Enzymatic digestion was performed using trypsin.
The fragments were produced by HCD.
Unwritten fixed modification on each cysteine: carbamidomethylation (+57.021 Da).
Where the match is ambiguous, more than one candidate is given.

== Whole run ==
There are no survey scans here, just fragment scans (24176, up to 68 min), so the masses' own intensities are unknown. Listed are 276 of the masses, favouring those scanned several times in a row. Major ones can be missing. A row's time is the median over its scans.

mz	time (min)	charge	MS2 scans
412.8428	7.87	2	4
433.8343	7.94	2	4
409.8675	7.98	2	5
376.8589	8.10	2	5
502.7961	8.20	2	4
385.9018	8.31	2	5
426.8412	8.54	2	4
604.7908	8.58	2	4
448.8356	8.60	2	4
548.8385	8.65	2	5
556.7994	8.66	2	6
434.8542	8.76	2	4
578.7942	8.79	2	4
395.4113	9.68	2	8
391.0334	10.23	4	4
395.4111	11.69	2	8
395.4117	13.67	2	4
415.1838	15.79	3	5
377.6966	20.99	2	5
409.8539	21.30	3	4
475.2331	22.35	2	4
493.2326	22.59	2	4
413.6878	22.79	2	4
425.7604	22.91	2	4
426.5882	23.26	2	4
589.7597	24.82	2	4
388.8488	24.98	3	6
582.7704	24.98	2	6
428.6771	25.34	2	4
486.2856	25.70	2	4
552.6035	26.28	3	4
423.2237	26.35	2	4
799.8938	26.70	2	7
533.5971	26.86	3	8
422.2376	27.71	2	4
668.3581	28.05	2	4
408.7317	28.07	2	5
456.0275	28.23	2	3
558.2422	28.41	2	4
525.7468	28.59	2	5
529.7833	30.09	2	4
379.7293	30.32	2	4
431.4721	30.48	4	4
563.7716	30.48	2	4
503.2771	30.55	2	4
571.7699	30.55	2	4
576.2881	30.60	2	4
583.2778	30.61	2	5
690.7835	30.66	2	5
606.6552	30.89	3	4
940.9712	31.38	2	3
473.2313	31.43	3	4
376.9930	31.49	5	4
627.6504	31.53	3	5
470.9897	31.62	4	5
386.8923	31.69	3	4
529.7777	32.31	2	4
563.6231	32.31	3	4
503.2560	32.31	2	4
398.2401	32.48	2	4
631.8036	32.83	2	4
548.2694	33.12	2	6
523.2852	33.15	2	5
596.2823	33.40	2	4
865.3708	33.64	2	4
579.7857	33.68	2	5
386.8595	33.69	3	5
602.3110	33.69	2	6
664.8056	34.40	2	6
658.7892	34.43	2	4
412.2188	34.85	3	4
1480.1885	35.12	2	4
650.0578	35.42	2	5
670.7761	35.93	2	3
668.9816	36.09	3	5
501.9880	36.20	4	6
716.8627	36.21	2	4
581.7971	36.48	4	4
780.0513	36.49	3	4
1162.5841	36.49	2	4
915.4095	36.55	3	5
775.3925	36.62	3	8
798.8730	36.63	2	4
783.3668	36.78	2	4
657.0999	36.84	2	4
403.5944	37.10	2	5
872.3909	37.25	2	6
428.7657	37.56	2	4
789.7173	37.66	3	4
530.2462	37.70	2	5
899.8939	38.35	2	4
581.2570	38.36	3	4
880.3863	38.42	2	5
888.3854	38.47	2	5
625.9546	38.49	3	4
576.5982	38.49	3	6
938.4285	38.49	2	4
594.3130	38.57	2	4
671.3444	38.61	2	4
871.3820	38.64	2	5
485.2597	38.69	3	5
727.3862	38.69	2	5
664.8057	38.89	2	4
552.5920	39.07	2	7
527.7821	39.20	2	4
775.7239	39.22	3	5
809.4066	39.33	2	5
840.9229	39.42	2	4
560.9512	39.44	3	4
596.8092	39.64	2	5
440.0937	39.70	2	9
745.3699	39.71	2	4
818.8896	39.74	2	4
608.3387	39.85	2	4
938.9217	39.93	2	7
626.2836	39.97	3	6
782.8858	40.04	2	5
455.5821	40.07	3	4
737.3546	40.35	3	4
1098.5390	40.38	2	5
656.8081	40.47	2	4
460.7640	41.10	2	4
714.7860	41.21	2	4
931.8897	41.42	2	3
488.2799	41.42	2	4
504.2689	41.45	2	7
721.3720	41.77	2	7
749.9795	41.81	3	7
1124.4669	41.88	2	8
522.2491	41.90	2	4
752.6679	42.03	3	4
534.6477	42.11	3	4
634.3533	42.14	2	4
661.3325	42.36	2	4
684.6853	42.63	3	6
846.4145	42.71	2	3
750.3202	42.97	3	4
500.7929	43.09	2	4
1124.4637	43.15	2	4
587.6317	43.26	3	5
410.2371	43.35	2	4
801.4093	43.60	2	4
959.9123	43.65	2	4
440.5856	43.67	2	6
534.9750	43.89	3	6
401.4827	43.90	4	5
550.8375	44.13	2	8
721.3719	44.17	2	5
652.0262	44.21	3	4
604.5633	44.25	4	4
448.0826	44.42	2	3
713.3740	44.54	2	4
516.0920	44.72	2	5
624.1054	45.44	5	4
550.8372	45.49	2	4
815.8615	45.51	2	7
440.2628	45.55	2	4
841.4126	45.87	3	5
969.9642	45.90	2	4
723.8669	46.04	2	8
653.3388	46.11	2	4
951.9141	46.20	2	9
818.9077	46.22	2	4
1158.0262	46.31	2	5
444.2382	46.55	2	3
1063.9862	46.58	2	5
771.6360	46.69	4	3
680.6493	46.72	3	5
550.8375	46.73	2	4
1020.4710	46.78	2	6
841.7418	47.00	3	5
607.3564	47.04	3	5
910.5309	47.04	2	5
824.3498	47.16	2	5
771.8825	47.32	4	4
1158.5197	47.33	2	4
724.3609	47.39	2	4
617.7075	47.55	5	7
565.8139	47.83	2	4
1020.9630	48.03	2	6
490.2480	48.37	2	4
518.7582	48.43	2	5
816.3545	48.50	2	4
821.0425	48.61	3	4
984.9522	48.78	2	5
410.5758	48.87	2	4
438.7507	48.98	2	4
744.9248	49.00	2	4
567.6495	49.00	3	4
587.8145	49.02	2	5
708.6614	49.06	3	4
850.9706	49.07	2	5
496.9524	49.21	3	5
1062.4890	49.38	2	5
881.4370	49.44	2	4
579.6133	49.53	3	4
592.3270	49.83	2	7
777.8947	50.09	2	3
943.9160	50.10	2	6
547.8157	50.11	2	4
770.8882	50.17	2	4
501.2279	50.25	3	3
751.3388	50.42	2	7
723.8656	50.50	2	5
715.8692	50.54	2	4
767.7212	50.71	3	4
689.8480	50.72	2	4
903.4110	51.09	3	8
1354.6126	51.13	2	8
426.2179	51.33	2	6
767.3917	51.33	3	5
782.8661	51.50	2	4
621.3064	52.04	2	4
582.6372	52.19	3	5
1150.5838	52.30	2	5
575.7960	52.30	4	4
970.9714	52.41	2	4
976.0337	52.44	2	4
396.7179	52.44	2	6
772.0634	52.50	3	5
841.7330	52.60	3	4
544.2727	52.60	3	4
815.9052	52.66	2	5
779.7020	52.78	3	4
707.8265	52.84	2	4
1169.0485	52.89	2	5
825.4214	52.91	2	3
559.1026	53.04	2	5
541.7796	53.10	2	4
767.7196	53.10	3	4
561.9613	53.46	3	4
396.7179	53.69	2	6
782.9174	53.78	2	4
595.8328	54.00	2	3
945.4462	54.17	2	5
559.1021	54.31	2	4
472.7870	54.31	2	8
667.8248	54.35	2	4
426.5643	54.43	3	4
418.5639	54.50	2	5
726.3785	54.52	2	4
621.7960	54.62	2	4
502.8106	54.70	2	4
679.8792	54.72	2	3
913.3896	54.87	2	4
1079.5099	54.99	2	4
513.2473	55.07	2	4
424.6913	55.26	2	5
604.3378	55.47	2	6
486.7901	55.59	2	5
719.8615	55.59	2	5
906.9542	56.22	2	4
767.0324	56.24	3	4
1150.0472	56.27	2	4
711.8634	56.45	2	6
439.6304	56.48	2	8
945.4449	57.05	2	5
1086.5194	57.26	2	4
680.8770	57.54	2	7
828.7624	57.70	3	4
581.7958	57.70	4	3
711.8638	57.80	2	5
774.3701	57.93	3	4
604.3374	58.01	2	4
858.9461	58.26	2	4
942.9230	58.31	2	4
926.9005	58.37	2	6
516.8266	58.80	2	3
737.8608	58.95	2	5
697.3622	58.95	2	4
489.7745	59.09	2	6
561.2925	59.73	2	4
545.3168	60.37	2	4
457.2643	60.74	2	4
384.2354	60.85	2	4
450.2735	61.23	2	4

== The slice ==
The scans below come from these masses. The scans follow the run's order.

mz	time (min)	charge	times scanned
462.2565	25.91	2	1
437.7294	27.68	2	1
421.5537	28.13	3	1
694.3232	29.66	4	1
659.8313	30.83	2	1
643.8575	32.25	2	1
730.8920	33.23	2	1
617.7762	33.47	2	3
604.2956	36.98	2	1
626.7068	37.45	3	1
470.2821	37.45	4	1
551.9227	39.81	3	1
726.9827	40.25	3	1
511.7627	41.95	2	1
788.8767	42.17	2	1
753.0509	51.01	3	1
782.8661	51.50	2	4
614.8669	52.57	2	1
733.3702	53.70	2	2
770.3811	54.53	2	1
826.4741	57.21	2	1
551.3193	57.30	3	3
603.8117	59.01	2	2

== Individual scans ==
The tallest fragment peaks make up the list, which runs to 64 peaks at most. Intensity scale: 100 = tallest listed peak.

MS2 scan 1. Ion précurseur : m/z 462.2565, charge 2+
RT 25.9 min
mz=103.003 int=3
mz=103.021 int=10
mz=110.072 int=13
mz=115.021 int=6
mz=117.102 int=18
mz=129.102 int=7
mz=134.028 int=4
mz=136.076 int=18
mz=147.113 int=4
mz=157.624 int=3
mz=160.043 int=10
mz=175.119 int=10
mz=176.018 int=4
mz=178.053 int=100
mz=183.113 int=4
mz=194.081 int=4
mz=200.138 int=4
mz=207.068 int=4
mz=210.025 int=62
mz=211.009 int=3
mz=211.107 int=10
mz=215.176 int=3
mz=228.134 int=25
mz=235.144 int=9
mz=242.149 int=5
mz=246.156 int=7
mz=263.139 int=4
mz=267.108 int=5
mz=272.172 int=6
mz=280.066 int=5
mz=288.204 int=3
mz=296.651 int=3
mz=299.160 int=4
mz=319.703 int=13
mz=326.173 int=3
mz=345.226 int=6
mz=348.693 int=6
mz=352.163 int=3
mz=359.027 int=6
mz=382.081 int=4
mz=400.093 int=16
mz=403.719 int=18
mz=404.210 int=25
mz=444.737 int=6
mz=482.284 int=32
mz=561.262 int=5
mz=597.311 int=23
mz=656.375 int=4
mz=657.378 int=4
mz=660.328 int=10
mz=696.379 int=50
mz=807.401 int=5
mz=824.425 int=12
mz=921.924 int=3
Possible sequences: {"VQVDHVAR": 0.99}
Assigned peaks:
m/z 110.072: Imm-H
m/z 175.119: y1
m/z 200.138: a2
m/z 211.107: b2-NH3
m/z 228.134: b2
m/z 246.156: y2
m/z 299.160: y5^2
m/z 345.226: y3
m/z 348.693: y6^2
m/z 352.163: internal VDH
m/z 403.719: y7-H2O^2
m/z 404.210: y7-NH3^2
m/z 482.284: y4
m/z 597.311: y5
m/z 696.379: y6

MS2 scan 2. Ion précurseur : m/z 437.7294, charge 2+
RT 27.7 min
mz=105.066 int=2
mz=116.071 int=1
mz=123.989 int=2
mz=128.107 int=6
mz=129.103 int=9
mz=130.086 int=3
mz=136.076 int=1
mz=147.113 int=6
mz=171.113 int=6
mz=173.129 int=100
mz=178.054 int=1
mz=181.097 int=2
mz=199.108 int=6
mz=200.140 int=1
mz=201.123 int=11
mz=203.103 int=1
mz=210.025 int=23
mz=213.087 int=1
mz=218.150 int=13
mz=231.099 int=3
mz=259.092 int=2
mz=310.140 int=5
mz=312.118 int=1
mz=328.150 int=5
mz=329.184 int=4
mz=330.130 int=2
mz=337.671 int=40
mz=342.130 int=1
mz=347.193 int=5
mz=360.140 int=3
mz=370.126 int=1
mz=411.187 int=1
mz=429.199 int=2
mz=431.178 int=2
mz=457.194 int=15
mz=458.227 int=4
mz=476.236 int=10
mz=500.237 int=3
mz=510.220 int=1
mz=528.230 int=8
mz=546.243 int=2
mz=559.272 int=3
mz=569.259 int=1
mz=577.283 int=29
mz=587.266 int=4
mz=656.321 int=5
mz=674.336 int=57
Possible sequences: {"SIPTEEAK": 0.99}
Assigned peaks:
m/z 129.103: y1-H2O
m/z 130.086: y1-NH3
m/z 147.113: y1
m/z 171.113: internal PT-CO
m/z 173.129: a2
m/z 181.097: internal PT-H2O
m/z 199.108: internal PT
m/z 200.140: y2-H2O
m/z 201.123: b2
m/z 203.103: internal TE-CO
m/z 213.087: internal TE-H2O
m/z 218.150: y2
m/z 231.099: internal TE
m/z 259.092: internal EE
m/z 310.140: internal PTE-H2O
m/z 312.118: internal EEA-H2O
m/z 328.150: internal PTE
m/z 329.184: y3-H2O
m/z 330.130: internal EEA
m/z 337.671: y6^2
m/z 342.130: internal TEE-H2O
m/z 347.193: y3
m/z 360.140: internal TEE
m/z 431.178: internal TEEA
m/z 457.194: internal PTEE
m/z 458.227: y4-H2O
m/z 476.236: y4
m/z 528.230: internal PTEEA
m/z 559.272: y5-H2O
m/z 577.283: y5
m/z 656.321: y6-H2O
m/z 674.336: y6

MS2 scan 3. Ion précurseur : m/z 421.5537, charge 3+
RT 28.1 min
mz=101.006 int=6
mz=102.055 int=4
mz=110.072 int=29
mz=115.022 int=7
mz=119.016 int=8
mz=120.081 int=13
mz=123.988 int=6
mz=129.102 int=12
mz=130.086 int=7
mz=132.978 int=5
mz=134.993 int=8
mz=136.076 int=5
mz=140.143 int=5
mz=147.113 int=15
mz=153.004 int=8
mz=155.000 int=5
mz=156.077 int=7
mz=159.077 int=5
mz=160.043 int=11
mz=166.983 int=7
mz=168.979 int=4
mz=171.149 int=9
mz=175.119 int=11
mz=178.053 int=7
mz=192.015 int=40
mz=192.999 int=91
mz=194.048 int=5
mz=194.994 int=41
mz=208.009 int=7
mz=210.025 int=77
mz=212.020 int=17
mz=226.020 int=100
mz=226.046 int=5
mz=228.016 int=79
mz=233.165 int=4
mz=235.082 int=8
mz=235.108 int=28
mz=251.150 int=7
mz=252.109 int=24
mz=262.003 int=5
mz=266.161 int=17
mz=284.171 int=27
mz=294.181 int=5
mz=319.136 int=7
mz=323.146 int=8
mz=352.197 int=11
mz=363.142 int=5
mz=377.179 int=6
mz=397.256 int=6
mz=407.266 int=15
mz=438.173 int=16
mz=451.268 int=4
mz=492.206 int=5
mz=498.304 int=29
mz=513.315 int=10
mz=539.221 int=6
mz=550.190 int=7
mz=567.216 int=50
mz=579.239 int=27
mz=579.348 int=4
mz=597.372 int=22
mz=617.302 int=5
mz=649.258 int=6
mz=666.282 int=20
Possible sequences: {"NHADEVVTLHK": 0.99}
Assigned peaks:
m/z 102.055: Imm-E
m/z 110.072: Imm-H
m/z 129.102: y1-H2O
m/z 130.086: y1-NH3
m/z 147.113: y1
m/z 235.082: b2-NH3
m/z 252.109: b2
m/z 266.161: y2-H2O
m/z 284.171: y2
m/z 323.146: b3
m/z 352.197: internal TLH
m/z 397.256: y3
m/z 438.173: b4
m/z 451.268: internal VTLH
m/z 498.304: y4
m/z 539.221: a5
m/z 550.190: b5-NH3
m/z 567.216: b5
m/z 597.372: y5
m/z 649.258: b6-NH3
m/z 666.282: b6

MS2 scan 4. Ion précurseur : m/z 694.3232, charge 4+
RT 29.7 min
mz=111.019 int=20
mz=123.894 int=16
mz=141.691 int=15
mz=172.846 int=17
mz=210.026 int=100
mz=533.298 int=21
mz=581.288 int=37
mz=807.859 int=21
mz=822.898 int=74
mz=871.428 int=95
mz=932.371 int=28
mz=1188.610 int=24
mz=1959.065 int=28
Possible sequences: {"TPTEN(+0.98)GTTETPPEETPEKATEEKEK": 0.60}
Assigned peaks:
m/z 533.298: y4
m/z 581.288: y15^3
m/z 822.898: y14^2
m/z 871.428: y15^2
m/z 932.371: b9
m/z 1188.610: y10

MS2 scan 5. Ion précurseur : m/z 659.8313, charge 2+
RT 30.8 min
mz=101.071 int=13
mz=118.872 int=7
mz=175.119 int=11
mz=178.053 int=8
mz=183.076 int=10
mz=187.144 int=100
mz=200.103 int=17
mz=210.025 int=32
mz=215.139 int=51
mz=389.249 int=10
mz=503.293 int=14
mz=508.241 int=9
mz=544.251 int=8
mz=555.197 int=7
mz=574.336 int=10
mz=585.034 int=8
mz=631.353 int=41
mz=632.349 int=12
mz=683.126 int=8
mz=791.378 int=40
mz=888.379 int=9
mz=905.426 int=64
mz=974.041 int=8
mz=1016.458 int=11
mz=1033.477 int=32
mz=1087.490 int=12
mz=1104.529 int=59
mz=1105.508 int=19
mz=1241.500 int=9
Possible sequences: {"TLAQNCGANTIR": 0.99}
Assigned peaks:
m/z 101.071: Imm-Q
m/z 175.119: y1
m/z 187.144: a2
m/z 200.103: internal AQ
m/z 215.139: b2
m/z 389.249: y3
m/z 503.293: y4
m/z 508.241: y9-H2O^2
m/z 544.251: y10-NH3^2
m/z 574.336: y5
m/z 631.353: y6
m/z 791.378: y7
m/z 905.426: y8
m/z 1016.458: y9-NH3
m/z 1033.477: y9
m/z 1087.490: y10-NH3
m/z 1104.529: y10

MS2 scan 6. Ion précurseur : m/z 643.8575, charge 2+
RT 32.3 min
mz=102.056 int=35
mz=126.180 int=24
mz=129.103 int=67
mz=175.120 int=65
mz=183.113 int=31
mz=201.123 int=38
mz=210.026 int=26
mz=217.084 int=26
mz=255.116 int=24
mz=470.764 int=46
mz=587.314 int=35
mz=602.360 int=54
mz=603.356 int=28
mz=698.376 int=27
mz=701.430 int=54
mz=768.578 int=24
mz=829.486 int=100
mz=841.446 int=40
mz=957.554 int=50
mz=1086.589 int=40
Possible sequences: {"LSEQQVEGLKR": 0.99}
Assigned peaks:
m/z 102.056: Imm-E
m/z 175.120: y1
m/z 183.113: b2-H2O
m/z 201.123: b2
m/z 470.764: y8-NH3^2
m/z 587.314: y10^2
m/z 602.360: y5
m/z 701.430: y6
m/z 829.486: y7
m/z 957.554: y8
m/z 1086.589: y9

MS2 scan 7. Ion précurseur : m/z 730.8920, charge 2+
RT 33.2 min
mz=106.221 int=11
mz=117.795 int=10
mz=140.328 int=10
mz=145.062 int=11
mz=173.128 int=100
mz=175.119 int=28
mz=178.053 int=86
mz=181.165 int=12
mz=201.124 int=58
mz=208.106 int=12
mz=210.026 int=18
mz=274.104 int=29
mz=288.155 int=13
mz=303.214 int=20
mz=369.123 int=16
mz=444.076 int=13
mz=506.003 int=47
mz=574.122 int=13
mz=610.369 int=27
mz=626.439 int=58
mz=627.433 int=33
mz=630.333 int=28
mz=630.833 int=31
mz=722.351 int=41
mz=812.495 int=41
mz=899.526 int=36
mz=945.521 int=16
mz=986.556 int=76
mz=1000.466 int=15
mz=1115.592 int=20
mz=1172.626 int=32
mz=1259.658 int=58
Possible sequences: {"SLSGESSGEPLIKR via the M+1 peak": 0.99}
Assigned peaks:
m/z 145.062: internal SG
m/z 173.128: a2
m/z 175.119: y1
m/z 201.124: b2
m/z 274.104: internal SGE
m/z 288.155: b3
m/z 303.214: y2
m/z 626.439: y5
m/z 630.333: y12^2
m/z 630.833: y12^2 isotope
m/z 812.495: y7
m/z 899.526: y8
m/z 986.556: y9
m/z 1115.592: y10
m/z 1172.626: y11
m/z 1259.658: y12

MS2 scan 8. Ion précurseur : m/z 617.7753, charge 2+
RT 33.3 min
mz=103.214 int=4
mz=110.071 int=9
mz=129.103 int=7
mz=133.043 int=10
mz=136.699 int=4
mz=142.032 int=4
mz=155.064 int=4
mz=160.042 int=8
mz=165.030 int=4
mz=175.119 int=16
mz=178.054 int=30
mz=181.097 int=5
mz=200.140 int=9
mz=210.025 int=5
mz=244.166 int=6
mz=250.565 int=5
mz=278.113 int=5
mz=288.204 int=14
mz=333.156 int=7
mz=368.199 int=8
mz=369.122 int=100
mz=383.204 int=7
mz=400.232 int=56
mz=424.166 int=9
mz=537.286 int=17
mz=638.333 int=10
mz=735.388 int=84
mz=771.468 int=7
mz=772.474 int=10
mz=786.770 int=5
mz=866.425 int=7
Possible sequences: not identified

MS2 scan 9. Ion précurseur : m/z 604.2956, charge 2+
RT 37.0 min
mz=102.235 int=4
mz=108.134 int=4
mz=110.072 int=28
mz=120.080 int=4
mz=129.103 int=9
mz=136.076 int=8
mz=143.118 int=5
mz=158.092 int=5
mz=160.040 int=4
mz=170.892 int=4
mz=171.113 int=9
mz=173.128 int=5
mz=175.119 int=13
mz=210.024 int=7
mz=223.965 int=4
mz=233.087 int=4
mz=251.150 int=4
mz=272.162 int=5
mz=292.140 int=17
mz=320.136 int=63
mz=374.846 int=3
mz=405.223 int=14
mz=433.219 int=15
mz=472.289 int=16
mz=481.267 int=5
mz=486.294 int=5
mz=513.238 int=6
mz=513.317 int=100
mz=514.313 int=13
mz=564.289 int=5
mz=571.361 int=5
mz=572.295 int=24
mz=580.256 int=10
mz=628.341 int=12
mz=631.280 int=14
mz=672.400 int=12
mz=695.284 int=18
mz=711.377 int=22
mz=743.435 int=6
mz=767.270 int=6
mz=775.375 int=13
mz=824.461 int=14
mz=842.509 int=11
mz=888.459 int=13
Possible sequences: {"(-17.03)-QAHLM(+15.99)DPQLR": 0.99}
Assigned peaks:
m/z 110.072: Imm-H
m/z 158.092: y1-NH3
m/z 175.119: y1
m/z 251.150: internal HL
m/z 292.140: a3
m/z 320.136: b3
m/z 405.223: a4
m/z 433.219: b4
m/z 513.317: y4
m/z 572.295: parent-CH4SO^2
m/z 580.256: b5
m/z 628.341: y5
m/z 631.280: b6-CH4SO
m/z 695.284: b6
m/z 711.377: y6-CH4SO
m/z 775.375: y6
m/z 824.461: y7-CH4SO
m/z 888.459: y7

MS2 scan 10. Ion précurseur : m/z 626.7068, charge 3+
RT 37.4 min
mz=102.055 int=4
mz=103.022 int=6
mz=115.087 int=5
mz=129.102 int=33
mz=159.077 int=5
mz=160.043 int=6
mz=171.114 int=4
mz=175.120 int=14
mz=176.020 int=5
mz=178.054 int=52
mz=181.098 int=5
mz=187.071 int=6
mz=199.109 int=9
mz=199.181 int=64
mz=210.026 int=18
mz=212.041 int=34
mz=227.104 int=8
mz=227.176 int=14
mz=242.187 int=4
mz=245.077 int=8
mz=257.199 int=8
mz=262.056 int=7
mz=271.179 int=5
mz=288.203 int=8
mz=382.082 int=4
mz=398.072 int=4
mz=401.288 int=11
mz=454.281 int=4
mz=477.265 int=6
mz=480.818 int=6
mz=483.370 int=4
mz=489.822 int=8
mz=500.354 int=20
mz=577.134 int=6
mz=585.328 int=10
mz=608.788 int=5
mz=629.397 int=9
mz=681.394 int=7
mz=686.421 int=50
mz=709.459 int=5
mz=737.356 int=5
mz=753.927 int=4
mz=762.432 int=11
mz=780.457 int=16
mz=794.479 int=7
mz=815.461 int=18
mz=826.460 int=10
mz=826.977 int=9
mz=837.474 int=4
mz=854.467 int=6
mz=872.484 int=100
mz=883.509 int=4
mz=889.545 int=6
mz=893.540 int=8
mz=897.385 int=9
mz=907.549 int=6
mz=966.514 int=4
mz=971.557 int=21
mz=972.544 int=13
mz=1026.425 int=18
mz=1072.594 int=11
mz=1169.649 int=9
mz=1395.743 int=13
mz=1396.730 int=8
Possible sequences: {"ILKKPEPTVGEGEVLIR": 0.99}
Assigned peaks:
m/z 102.055: Imm-E
m/z 159.077: internal GE-CO
m/z 171.114: internal PT-CO
m/z 175.120: y1
m/z 181.098: internal PT-H2O
m/z 187.071: internal GE
m/z 199.109: internal PT
m/z 199.181: a2
m/z 227.104: internal PE
m/z 227.176: b2
m/z 242.187: b4^2
m/z 257.199: internal KK
m/z 271.179: y2-NH3
m/z 288.203: y2
m/z 401.288: y3
m/z 454.281: b8^2
m/z 477.265: y9-H2O^2
m/z 483.370: b4
m/z 500.354: y4
m/z 585.328: y11^2
m/z 629.397: y5
m/z 686.421: y6
m/z 709.459: b6
m/z 762.432: y14^2
m/z 815.461: y7
m/z 826.460: y15^2
m/z 854.467: y8-H2O
m/z 872.484: y8
m/z 889.545: b8-H2O
m/z 907.549: b8
m/z 971.557: y9
m/z 1072.594: y10
m/z 1169.649: y11
m/z 1395.743: y13

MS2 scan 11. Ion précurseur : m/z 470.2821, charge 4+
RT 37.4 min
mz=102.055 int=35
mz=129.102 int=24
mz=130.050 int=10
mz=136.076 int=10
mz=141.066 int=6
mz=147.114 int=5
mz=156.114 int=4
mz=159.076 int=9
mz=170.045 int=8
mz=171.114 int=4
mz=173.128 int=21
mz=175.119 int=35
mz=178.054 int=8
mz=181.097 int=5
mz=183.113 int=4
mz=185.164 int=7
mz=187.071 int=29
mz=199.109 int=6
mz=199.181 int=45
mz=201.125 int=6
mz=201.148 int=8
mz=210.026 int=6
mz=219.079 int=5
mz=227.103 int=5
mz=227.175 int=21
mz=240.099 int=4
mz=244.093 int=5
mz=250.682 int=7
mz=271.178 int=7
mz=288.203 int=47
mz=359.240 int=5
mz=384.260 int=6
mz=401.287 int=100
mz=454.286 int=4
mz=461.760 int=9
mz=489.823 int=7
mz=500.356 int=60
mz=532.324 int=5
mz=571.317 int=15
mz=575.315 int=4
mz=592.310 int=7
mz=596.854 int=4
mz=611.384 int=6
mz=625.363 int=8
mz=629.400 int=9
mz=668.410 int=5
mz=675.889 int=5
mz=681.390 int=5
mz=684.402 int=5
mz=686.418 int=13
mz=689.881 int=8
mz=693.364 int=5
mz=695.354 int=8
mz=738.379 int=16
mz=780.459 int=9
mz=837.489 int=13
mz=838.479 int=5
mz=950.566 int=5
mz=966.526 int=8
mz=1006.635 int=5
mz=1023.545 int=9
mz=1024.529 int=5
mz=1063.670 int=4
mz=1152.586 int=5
Same neutral mass as scan 10, at another charge and at about the same time. Recurring here: that scan's b2, b8^2, y1, y2, y3, y4, y5 and y6.
Possible sequences: {"ILKKPEPTVGEGEVLIR": 0.99}
Assigned peaks:
m/z 102.055: Imm-E
m/z 159.076: internal GE-CO
m/z 171.114: internal PT-CO
m/z 173.128: internal TV-CO
m/z 175.119: y1
m/z 181.097: internal PT-H2O
m/z 183.113: internal TV-H2O
m/z 187.071: internal GE
m/z 199.109: internal PT
m/z 199.181: a2
m/z 201.125: internal TV
m/z 201.148: y3^2
m/z 227.103: internal PE
m/z 227.175: b2
m/z 244.093: internal GEG
m/z 250.682: y4^2
m/z 271.178: y2-NH3
m/z 288.203: y2
m/z 384.260: y3-NH3
m/z 401.287: y3
m/z 454.286: b8^2
m/z 500.356: y4
m/z 532.324: b10^2
m/z 596.854: b11^2
m/z 611.384: y5-H2O
m/z 625.363: b12^2
m/z 629.400: y5
m/z 668.410: y6-H2O
m/z 686.418: y6
m/z 689.881: b13^2
m/z 1006.635: b9

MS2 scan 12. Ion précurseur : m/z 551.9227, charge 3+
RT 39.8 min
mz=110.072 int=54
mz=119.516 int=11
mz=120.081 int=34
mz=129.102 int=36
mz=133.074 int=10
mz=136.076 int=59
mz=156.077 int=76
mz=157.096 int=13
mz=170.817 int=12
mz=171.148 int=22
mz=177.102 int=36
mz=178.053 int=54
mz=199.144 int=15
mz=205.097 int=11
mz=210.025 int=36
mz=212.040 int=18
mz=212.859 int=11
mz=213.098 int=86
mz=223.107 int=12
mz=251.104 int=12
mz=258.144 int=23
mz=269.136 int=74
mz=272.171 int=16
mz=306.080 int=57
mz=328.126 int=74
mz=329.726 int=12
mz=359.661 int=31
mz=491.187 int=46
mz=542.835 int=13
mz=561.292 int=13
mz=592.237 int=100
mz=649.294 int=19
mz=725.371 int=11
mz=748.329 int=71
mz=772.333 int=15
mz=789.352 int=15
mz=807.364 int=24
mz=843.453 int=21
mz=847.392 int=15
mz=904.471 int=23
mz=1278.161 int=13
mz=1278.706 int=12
Possible sequences: {"YSQGNVSAVGVTYDGH": 0.99}
Assigned peaks:
m/z 110.072: Imm-H
m/z 129.102: internal VG-CO
m/z 136.076: Imm-Y
m/z 156.077: y1
m/z 157.096: internal VG
m/z 213.098: y2
m/z 223.107: a2
m/z 251.104: b2
m/z 258.144: internal VSA
m/z 328.126: y3
m/z 491.187: y4
m/z 592.237: y5
m/z 649.294: b6
m/z 748.329: y7
m/z 789.352: b8-H2O
m/z 807.364: b8
m/z 847.392: y8

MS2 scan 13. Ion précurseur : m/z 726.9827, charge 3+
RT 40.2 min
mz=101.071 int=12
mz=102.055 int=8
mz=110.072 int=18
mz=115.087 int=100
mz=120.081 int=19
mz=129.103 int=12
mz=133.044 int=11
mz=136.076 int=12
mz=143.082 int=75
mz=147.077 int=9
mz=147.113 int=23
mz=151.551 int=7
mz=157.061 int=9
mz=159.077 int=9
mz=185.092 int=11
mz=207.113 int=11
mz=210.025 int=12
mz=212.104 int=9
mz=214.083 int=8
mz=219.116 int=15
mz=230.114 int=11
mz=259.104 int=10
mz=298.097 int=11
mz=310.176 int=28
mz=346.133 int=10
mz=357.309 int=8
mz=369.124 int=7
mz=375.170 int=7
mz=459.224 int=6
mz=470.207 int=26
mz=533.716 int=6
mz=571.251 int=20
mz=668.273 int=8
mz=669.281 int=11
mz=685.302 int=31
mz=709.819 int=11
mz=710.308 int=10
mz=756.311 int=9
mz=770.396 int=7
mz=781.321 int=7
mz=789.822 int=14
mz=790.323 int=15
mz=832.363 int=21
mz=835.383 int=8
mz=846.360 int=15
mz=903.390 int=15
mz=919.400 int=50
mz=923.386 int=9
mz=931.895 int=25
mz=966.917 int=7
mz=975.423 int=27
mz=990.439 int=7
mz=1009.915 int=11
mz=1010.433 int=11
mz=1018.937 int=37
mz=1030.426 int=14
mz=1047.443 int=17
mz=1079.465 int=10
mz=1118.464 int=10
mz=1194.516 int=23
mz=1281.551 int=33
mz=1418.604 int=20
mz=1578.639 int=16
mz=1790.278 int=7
Possible sequences: {"AASSGNLCHSFQSFNTCYK": 0.99}
Assigned peaks:
m/z 101.071: Imm-Q
m/z 110.072: Imm-H
m/z 115.087: a2
m/z 120.081: Imm-F
m/z 129.103: y1-H2O
m/z 133.044: Imm-C(cam)
m/z 136.076: Imm-Y
m/z 143.082: b2
m/z 147.077: y2-NH3^2
m/z 147.113: y1
m/z 159.077: internal AS
m/z 212.104: b3-H2O
m/z 230.114: b3
m/z 259.104: internal SGN
m/z 298.097: internal CH
m/z 310.176: y2
m/z 346.133: internal SSGN
m/z 470.207: y3
m/z 571.251: y4
m/z 668.273: y5-NH3
m/z 685.302: y5
m/z 709.819: y11^2
m/z 781.321: y12-NH3^2
m/z 789.822: y12^2
m/z 790.323: y12^2 isotope
m/z 832.363: y6
m/z 846.360: y13^2
m/z 903.390: y14^2
m/z 919.400: y7
m/z 923.386: y15-NH3^2
m/z 931.895: y15^2
m/z 966.917: y16-NH3^2
m/z 975.423: y16^2
m/z 1009.915: y17-H2O^2
m/z 1010.433: y17-NH3^2
m/z 1018.937: y17^2
m/z 1030.426: y8-NH3
m/z 1047.443: y8
m/z 1194.516: y9
m/z 1281.551: y10
m/z 1418.604: y11
m/z 1578.639: y12

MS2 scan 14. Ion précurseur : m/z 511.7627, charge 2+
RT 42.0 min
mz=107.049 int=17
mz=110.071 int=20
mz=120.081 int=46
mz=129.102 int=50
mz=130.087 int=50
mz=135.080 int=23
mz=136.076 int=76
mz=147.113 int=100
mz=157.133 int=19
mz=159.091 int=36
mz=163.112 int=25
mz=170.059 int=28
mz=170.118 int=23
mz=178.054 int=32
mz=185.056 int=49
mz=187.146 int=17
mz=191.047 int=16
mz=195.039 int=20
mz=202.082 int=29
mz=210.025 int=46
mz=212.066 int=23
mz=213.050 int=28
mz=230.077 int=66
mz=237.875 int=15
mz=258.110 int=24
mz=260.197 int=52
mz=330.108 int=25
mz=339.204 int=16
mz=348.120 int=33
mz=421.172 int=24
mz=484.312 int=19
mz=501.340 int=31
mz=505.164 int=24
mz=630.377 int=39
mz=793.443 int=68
Possible sequences: {"DNYEQILK": 0.99}
Assigned peaks:
m/z 129.102: y1-H2O
m/z 130.087: y1-NH3
m/z 136.076: Imm-Y
m/z 147.113: y1
m/z 202.082: a2
m/z 212.066: b2-H2O
m/z 213.050: b2-NH3
m/z 230.077: b2
m/z 258.110: internal EQ
m/z 260.197: y2
m/z 421.172: internal YEQ
m/z 484.312: y4-NH3
m/z 501.340: y4
m/z 630.377: y5
m/z 793.443: y6

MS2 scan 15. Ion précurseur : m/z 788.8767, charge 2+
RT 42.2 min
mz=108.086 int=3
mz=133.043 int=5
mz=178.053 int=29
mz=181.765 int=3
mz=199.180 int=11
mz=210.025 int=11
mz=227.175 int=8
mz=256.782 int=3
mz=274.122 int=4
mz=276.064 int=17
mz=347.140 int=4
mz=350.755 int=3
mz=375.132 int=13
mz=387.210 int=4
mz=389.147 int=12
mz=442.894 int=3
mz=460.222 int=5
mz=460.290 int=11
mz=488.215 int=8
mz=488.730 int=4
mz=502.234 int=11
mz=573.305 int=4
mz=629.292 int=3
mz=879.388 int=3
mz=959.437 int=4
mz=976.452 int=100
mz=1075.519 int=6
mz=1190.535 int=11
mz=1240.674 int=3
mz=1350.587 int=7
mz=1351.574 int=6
Possible sequences: {"ILCDVPCSGDATLR": 0.90}
Assigned peaks:
m/z 133.043: Imm-C(cam)
m/z 199.180: a2
m/z 227.175: b2
m/z 274.122: internal LC
m/z 276.064: internal CD
m/z 375.132: internal CDV
m/z 387.210: b3
m/z 389.147: internal LCD
m/z 460.290: y4
m/z 488.215: internal LCDV
m/z 488.730: y9^2
m/z 502.234: b4
m/z 879.388: y8
m/z 959.437: y9-NH3
m/z 976.452: y9
m/z 1075.519: y10
m/z 1190.535: y11
m/z 1350.587: y12

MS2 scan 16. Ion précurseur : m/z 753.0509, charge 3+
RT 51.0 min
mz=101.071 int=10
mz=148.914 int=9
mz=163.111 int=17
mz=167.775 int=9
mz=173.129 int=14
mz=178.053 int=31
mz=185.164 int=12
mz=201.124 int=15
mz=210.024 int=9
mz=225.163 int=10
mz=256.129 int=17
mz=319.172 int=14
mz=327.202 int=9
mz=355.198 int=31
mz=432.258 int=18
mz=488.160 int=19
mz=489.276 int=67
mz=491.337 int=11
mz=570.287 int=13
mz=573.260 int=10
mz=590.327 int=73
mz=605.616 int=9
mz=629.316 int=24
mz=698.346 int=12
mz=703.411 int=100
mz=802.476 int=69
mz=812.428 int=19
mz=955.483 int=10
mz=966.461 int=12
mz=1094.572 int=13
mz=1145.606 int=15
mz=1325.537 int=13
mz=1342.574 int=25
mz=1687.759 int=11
Possible sequences: {"PSAVTN(+0.98)GARGAEDDIVLTGLSGR": 0.85}
Assigned peaks:
m/z 173.129: internal VT-CO
m/z 201.124: internal VT
m/z 256.129: b3
m/z 319.172: y3
m/z 327.202: a4
m/z 355.198: b4
m/z 432.258: y4
m/z 489.276: y5
m/z 590.327: y6
m/z 629.316: y12-NH3^2
m/z 703.411: y7
m/z 802.476: y8
m/z 966.461: b11-NH3
m/z 1145.606: y11
m/z 1325.537: b14-NH3
m/z 1342.574: b14

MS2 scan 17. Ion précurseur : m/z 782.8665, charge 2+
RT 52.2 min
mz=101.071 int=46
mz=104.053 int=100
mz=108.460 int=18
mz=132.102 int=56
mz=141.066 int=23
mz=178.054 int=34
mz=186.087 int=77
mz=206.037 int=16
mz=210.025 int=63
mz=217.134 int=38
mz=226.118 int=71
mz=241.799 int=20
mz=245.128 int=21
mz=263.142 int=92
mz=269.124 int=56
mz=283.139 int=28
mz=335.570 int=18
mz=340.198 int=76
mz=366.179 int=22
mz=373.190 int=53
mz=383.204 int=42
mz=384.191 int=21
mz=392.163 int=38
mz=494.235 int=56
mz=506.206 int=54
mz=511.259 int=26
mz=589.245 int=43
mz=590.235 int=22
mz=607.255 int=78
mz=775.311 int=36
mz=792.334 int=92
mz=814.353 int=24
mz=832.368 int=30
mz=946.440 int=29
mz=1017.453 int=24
Possible sequences: {"ANPFM(+15.99)N(+0.98)TPQRQML": 0.30, "ANPFM(+15.99)NTPQ(+0.98)RQML": 0.30, "ANPFM(+15.99)NTPQRQ(+0.98)ML": 0.30}
Assigned peaks, assuming the first:
m/z 101.071: Imm-Q
m/z 104.053: Imm-M
m/z 132.102: y1
m/z 186.087: b2
m/z 263.142: y2
m/z 283.139: b3
m/z 373.190: y3-H2O
m/z 392.163: internal PFM(+15.99)
m/z 506.206: internal NPFM(+15.99)
m/z 775.311: b7-H2O

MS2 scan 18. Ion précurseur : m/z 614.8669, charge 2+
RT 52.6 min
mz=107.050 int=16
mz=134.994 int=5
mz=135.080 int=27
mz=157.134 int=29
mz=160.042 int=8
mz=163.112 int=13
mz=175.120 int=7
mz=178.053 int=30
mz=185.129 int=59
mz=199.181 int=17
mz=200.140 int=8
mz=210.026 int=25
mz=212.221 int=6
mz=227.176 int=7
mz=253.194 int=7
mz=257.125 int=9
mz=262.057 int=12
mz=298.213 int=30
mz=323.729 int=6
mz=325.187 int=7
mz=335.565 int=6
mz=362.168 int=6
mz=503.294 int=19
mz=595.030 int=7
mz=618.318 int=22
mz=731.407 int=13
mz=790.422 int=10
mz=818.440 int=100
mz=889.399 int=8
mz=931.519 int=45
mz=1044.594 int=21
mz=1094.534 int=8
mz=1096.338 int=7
Possible sequences: {"ALLLSIDQVTR": 0.99}
Assigned peaks:
m/z 157.134: a2
m/z 175.120: y1
m/z 185.129: b2
m/z 199.181: internal LL-CO
m/z 227.176: internal LL
m/z 298.213: b3
m/z 503.294: y4
m/z 618.318: y5
m/z 731.407: y6
m/z 818.440: y7
m/z 931.519: y8
m/z 1044.594: y9

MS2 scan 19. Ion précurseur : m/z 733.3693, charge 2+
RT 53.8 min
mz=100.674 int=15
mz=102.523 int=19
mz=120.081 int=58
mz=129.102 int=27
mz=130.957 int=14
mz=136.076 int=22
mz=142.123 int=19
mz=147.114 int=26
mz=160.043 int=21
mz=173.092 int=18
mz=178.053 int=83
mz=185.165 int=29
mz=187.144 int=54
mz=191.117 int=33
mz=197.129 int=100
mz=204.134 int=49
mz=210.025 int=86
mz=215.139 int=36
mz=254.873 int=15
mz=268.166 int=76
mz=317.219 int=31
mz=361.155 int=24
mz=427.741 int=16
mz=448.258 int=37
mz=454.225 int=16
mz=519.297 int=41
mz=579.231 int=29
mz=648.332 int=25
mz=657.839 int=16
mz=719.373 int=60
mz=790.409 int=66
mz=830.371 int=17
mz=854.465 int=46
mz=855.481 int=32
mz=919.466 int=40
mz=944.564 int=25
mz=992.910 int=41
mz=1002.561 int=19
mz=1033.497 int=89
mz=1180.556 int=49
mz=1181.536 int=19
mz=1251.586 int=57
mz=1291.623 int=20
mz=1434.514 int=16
Possible sequences: {"ITAFNEAAEAMLGK": 0.99}
Assigned peaks:
m/z 120.081: Imm-F
m/z 129.102: y1-H2O
m/z 147.114: y1
m/z 173.092: internal TA
m/z 187.144: a2
m/z 197.129: b2-H2O
m/z 204.134: y2
m/z 215.139: b2
m/z 268.166: b3-H2O
m/z 317.219: y3
m/z 448.258: y4
m/z 519.297: y5
m/z 648.332: y6
m/z 719.373: y7
m/z 790.409: y8
m/z 919.466: y9
m/z 1033.497: y10
m/z 1180.556: y11
m/z 1251.586: y12

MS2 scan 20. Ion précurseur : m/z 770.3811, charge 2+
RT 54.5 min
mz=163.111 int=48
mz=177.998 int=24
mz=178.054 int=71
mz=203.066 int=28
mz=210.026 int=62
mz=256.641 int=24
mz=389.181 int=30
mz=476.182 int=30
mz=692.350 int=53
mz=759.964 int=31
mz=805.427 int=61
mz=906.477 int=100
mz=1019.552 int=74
Possible sequences: {"SDGNFLTLTESIDK": 0.90}
Assigned peaks:
m/z 203.066: b2
m/z 692.350: y6
m/z 805.427: y7
m/z 906.477: y8
m/z 1019.552: y9

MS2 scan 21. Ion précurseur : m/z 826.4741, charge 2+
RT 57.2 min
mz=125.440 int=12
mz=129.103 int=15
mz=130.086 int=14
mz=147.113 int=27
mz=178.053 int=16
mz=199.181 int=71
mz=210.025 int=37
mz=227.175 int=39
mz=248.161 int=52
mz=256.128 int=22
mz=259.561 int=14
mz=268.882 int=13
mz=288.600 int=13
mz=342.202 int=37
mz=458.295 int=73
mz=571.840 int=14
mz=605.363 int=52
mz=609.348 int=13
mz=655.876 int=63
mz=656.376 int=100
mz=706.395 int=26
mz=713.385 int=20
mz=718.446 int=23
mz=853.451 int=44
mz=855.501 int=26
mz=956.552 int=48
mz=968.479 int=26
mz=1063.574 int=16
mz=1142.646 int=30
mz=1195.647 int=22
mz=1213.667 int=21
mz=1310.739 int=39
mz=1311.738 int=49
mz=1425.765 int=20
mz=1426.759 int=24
Possible sequences: {"LLDPASVTHLFPLTK": 0.99}
Assigned peaks:
m/z 129.103: y1-H2O
m/z 130.086: y1-NH3
m/z 147.113: y1
m/z 199.181: a2
m/z 227.175: b2
m/z 248.161: y2
m/z 256.128: internal PAS
m/z 342.202: b3
m/z 458.295: y4
m/z 571.840: y10^2
m/z 605.363: y5
m/z 655.876: y12^2
m/z 656.376: y12^2 isotope
m/z 713.385: y13^2
m/z 718.446: y6
m/z 855.501: y7
m/z 956.552: y8
m/z 1142.646: y10
m/z 1213.667: y11
m/z 1310.739: y12
m/z 1311.738: y12 isotope
m/z 1425.765: y13
m/z 1426.759: y13 isotope

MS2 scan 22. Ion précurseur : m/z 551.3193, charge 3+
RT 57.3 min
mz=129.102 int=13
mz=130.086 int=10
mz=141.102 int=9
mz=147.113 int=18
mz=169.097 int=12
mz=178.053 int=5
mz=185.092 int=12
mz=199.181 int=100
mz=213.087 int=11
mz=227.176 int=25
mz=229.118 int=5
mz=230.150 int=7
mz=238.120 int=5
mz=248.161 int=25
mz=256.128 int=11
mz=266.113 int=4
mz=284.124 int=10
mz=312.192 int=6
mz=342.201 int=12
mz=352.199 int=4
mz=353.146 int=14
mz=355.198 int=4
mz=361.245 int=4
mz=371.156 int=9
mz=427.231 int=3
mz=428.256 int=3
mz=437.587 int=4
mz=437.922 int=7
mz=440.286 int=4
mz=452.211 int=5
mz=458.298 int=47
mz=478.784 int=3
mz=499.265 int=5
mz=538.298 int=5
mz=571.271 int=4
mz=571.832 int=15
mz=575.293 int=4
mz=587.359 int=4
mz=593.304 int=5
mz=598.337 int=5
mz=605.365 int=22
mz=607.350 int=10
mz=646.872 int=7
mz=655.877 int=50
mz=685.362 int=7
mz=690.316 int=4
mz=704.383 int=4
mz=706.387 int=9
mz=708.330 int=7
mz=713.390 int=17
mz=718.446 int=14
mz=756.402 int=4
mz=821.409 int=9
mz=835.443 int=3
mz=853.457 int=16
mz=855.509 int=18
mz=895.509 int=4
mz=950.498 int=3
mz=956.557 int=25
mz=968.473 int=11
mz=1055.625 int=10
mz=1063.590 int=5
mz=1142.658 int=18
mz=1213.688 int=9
Same neutral mass as scan 21, at another charge and at about the same time. Recurring here: scan 21's y6, y7, y8, y10, y10^2, y11, y12^2 and y13^2.
Possible sequences: {"LLDPASVTHLFPLTK": 0.99}
Assigned peaks:
m/z 129.102: y1-H2O
m/z 130.086: y1-NH3
m/z 141.102: internal PA-CO
m/z 147.113: y1
m/z 169.097: internal PA
m/z 185.092: internal DP-CO
m/z 199.181: a2
m/z 213.087: internal DP
m/z 227.176: b2
m/z 229.118: internal LD
m/z 230.150: y2-H2O
m/z 238.120: internal PAS-H2O
m/z 248.161: y2
m/z 256.128: internal PAS
m/z 284.124: internal DPA
m/z 312.192: internal PLT
m/z 342.201: b3
m/z 352.199: internal THL
m/z 355.198: internal PASV
m/z 361.245: y3
m/z 371.156: internal DPAS
m/z 428.256: y7^2
m/z 437.587: y12^3
m/z 440.286: y4-H2O
m/z 458.298: y4
m/z 478.784: y8^2
m/z 499.265: internal THLF
m/z 571.832: y10^2
m/z 587.359: y5-H2O
m/z 593.304: internal PASVTH
m/z 605.365: y5
m/z 607.350: y11^2
m/z 646.872: y12-H2O^2
m/z 655.877: y12^2
m/z 704.383: y13-H2O^2
m/z 713.390: y13^2
m/z 718.446: y6
m/z 855.509: y7
m/z 956.557: y8
m/z 1055.625: y9
m/z 1142.658: y10
m/z 1213.688: y11

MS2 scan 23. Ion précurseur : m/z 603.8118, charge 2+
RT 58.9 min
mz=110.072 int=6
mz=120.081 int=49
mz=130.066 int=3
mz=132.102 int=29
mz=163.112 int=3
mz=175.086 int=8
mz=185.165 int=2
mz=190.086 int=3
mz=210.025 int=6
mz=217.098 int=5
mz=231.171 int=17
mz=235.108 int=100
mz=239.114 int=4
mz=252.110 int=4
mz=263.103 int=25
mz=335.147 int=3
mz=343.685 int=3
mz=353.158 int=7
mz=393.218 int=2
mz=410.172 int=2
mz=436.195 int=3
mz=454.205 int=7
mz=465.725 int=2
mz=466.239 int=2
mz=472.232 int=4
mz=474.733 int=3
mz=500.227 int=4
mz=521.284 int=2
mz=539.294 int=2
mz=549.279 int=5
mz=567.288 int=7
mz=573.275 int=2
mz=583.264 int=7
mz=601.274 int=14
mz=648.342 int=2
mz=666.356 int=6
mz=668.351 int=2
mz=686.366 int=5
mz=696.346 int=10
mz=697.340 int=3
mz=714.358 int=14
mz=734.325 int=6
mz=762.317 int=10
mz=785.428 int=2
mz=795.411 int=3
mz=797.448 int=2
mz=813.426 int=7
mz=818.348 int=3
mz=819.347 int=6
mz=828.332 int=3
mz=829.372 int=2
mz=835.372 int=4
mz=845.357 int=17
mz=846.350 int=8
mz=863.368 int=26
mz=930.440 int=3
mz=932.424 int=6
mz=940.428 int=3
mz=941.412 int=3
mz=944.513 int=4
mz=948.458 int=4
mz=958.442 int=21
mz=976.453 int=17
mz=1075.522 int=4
Possible sequences: {"DFFTNHTLVL": 0.99}
Assigned peaks:
m/z 110.072: Imm-H
m/z 120.081: Imm-F
m/z 132.102: y1
m/z 231.171: y2
m/z 235.108: a2
m/z 239.114: internal HT
m/z 252.110: internal NH
m/z 263.103: b2
m/z 335.147: internal TNH-H2O
m/z 353.158: internal TNH
m/z 410.172: b3
m/z 454.205: internal TNHT
m/z 466.239: internal NHTL
m/z 500.227: internal FTNH
m/z 734.325: a6
m/z 762.317: b6
m/z 797.448: y7
m/z 835.372: a7
m/z 845.357: b7-H2O
m/z 846.350: b7-NH3
m/z 863.368: b7
m/z 944.513: y8
m/z 948.458: a8
m/z 958.442: b8-H2O
m/z 976.453: b8
m/z 1075.522: b9

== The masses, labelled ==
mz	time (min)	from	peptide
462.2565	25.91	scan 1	VQVDHVAR
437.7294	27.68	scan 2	SIPTEEAK
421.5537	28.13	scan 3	NHADEVVTLHK
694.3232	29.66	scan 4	TPTEN(+0.98)GTTETPPEETPEKATEEKEK (uncertain)
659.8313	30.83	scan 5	TLAQNCGANTIR
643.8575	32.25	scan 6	LSEQQVEGLKR
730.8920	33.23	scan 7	SLSGESSGEPLIKR via the M+1 peak
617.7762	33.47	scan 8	unassigned
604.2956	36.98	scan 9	(-17.03)-QAHLM(+15.99)DPQLR
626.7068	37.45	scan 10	ILKKPEPTVGEGEVLIR
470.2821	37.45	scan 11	ILKKPEPTVGEGEVLIR
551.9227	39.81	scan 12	YSQGNVSAVGVTYDGH
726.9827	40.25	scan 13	AASSGNLCHSFQSFNTCYK
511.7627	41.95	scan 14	DNYEQILK
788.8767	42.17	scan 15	ILCDVPCSGDATLR
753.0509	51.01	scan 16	PSAVTN(+0.98)GARGAEDDIVLTGLSGR
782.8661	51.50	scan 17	ANPFM(+15.99)N(+0.98)TPQRQML (uncertain)
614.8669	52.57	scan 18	ALLLSIDQVTR
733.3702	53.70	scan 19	ITAFNEAAEAMLGK
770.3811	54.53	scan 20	SDGNFLTLTESIDK
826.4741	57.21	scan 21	LLDPASVTHLFPLTK
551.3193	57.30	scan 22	LLDPASVTHLFPLTK
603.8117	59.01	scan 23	DFFTNHTLVL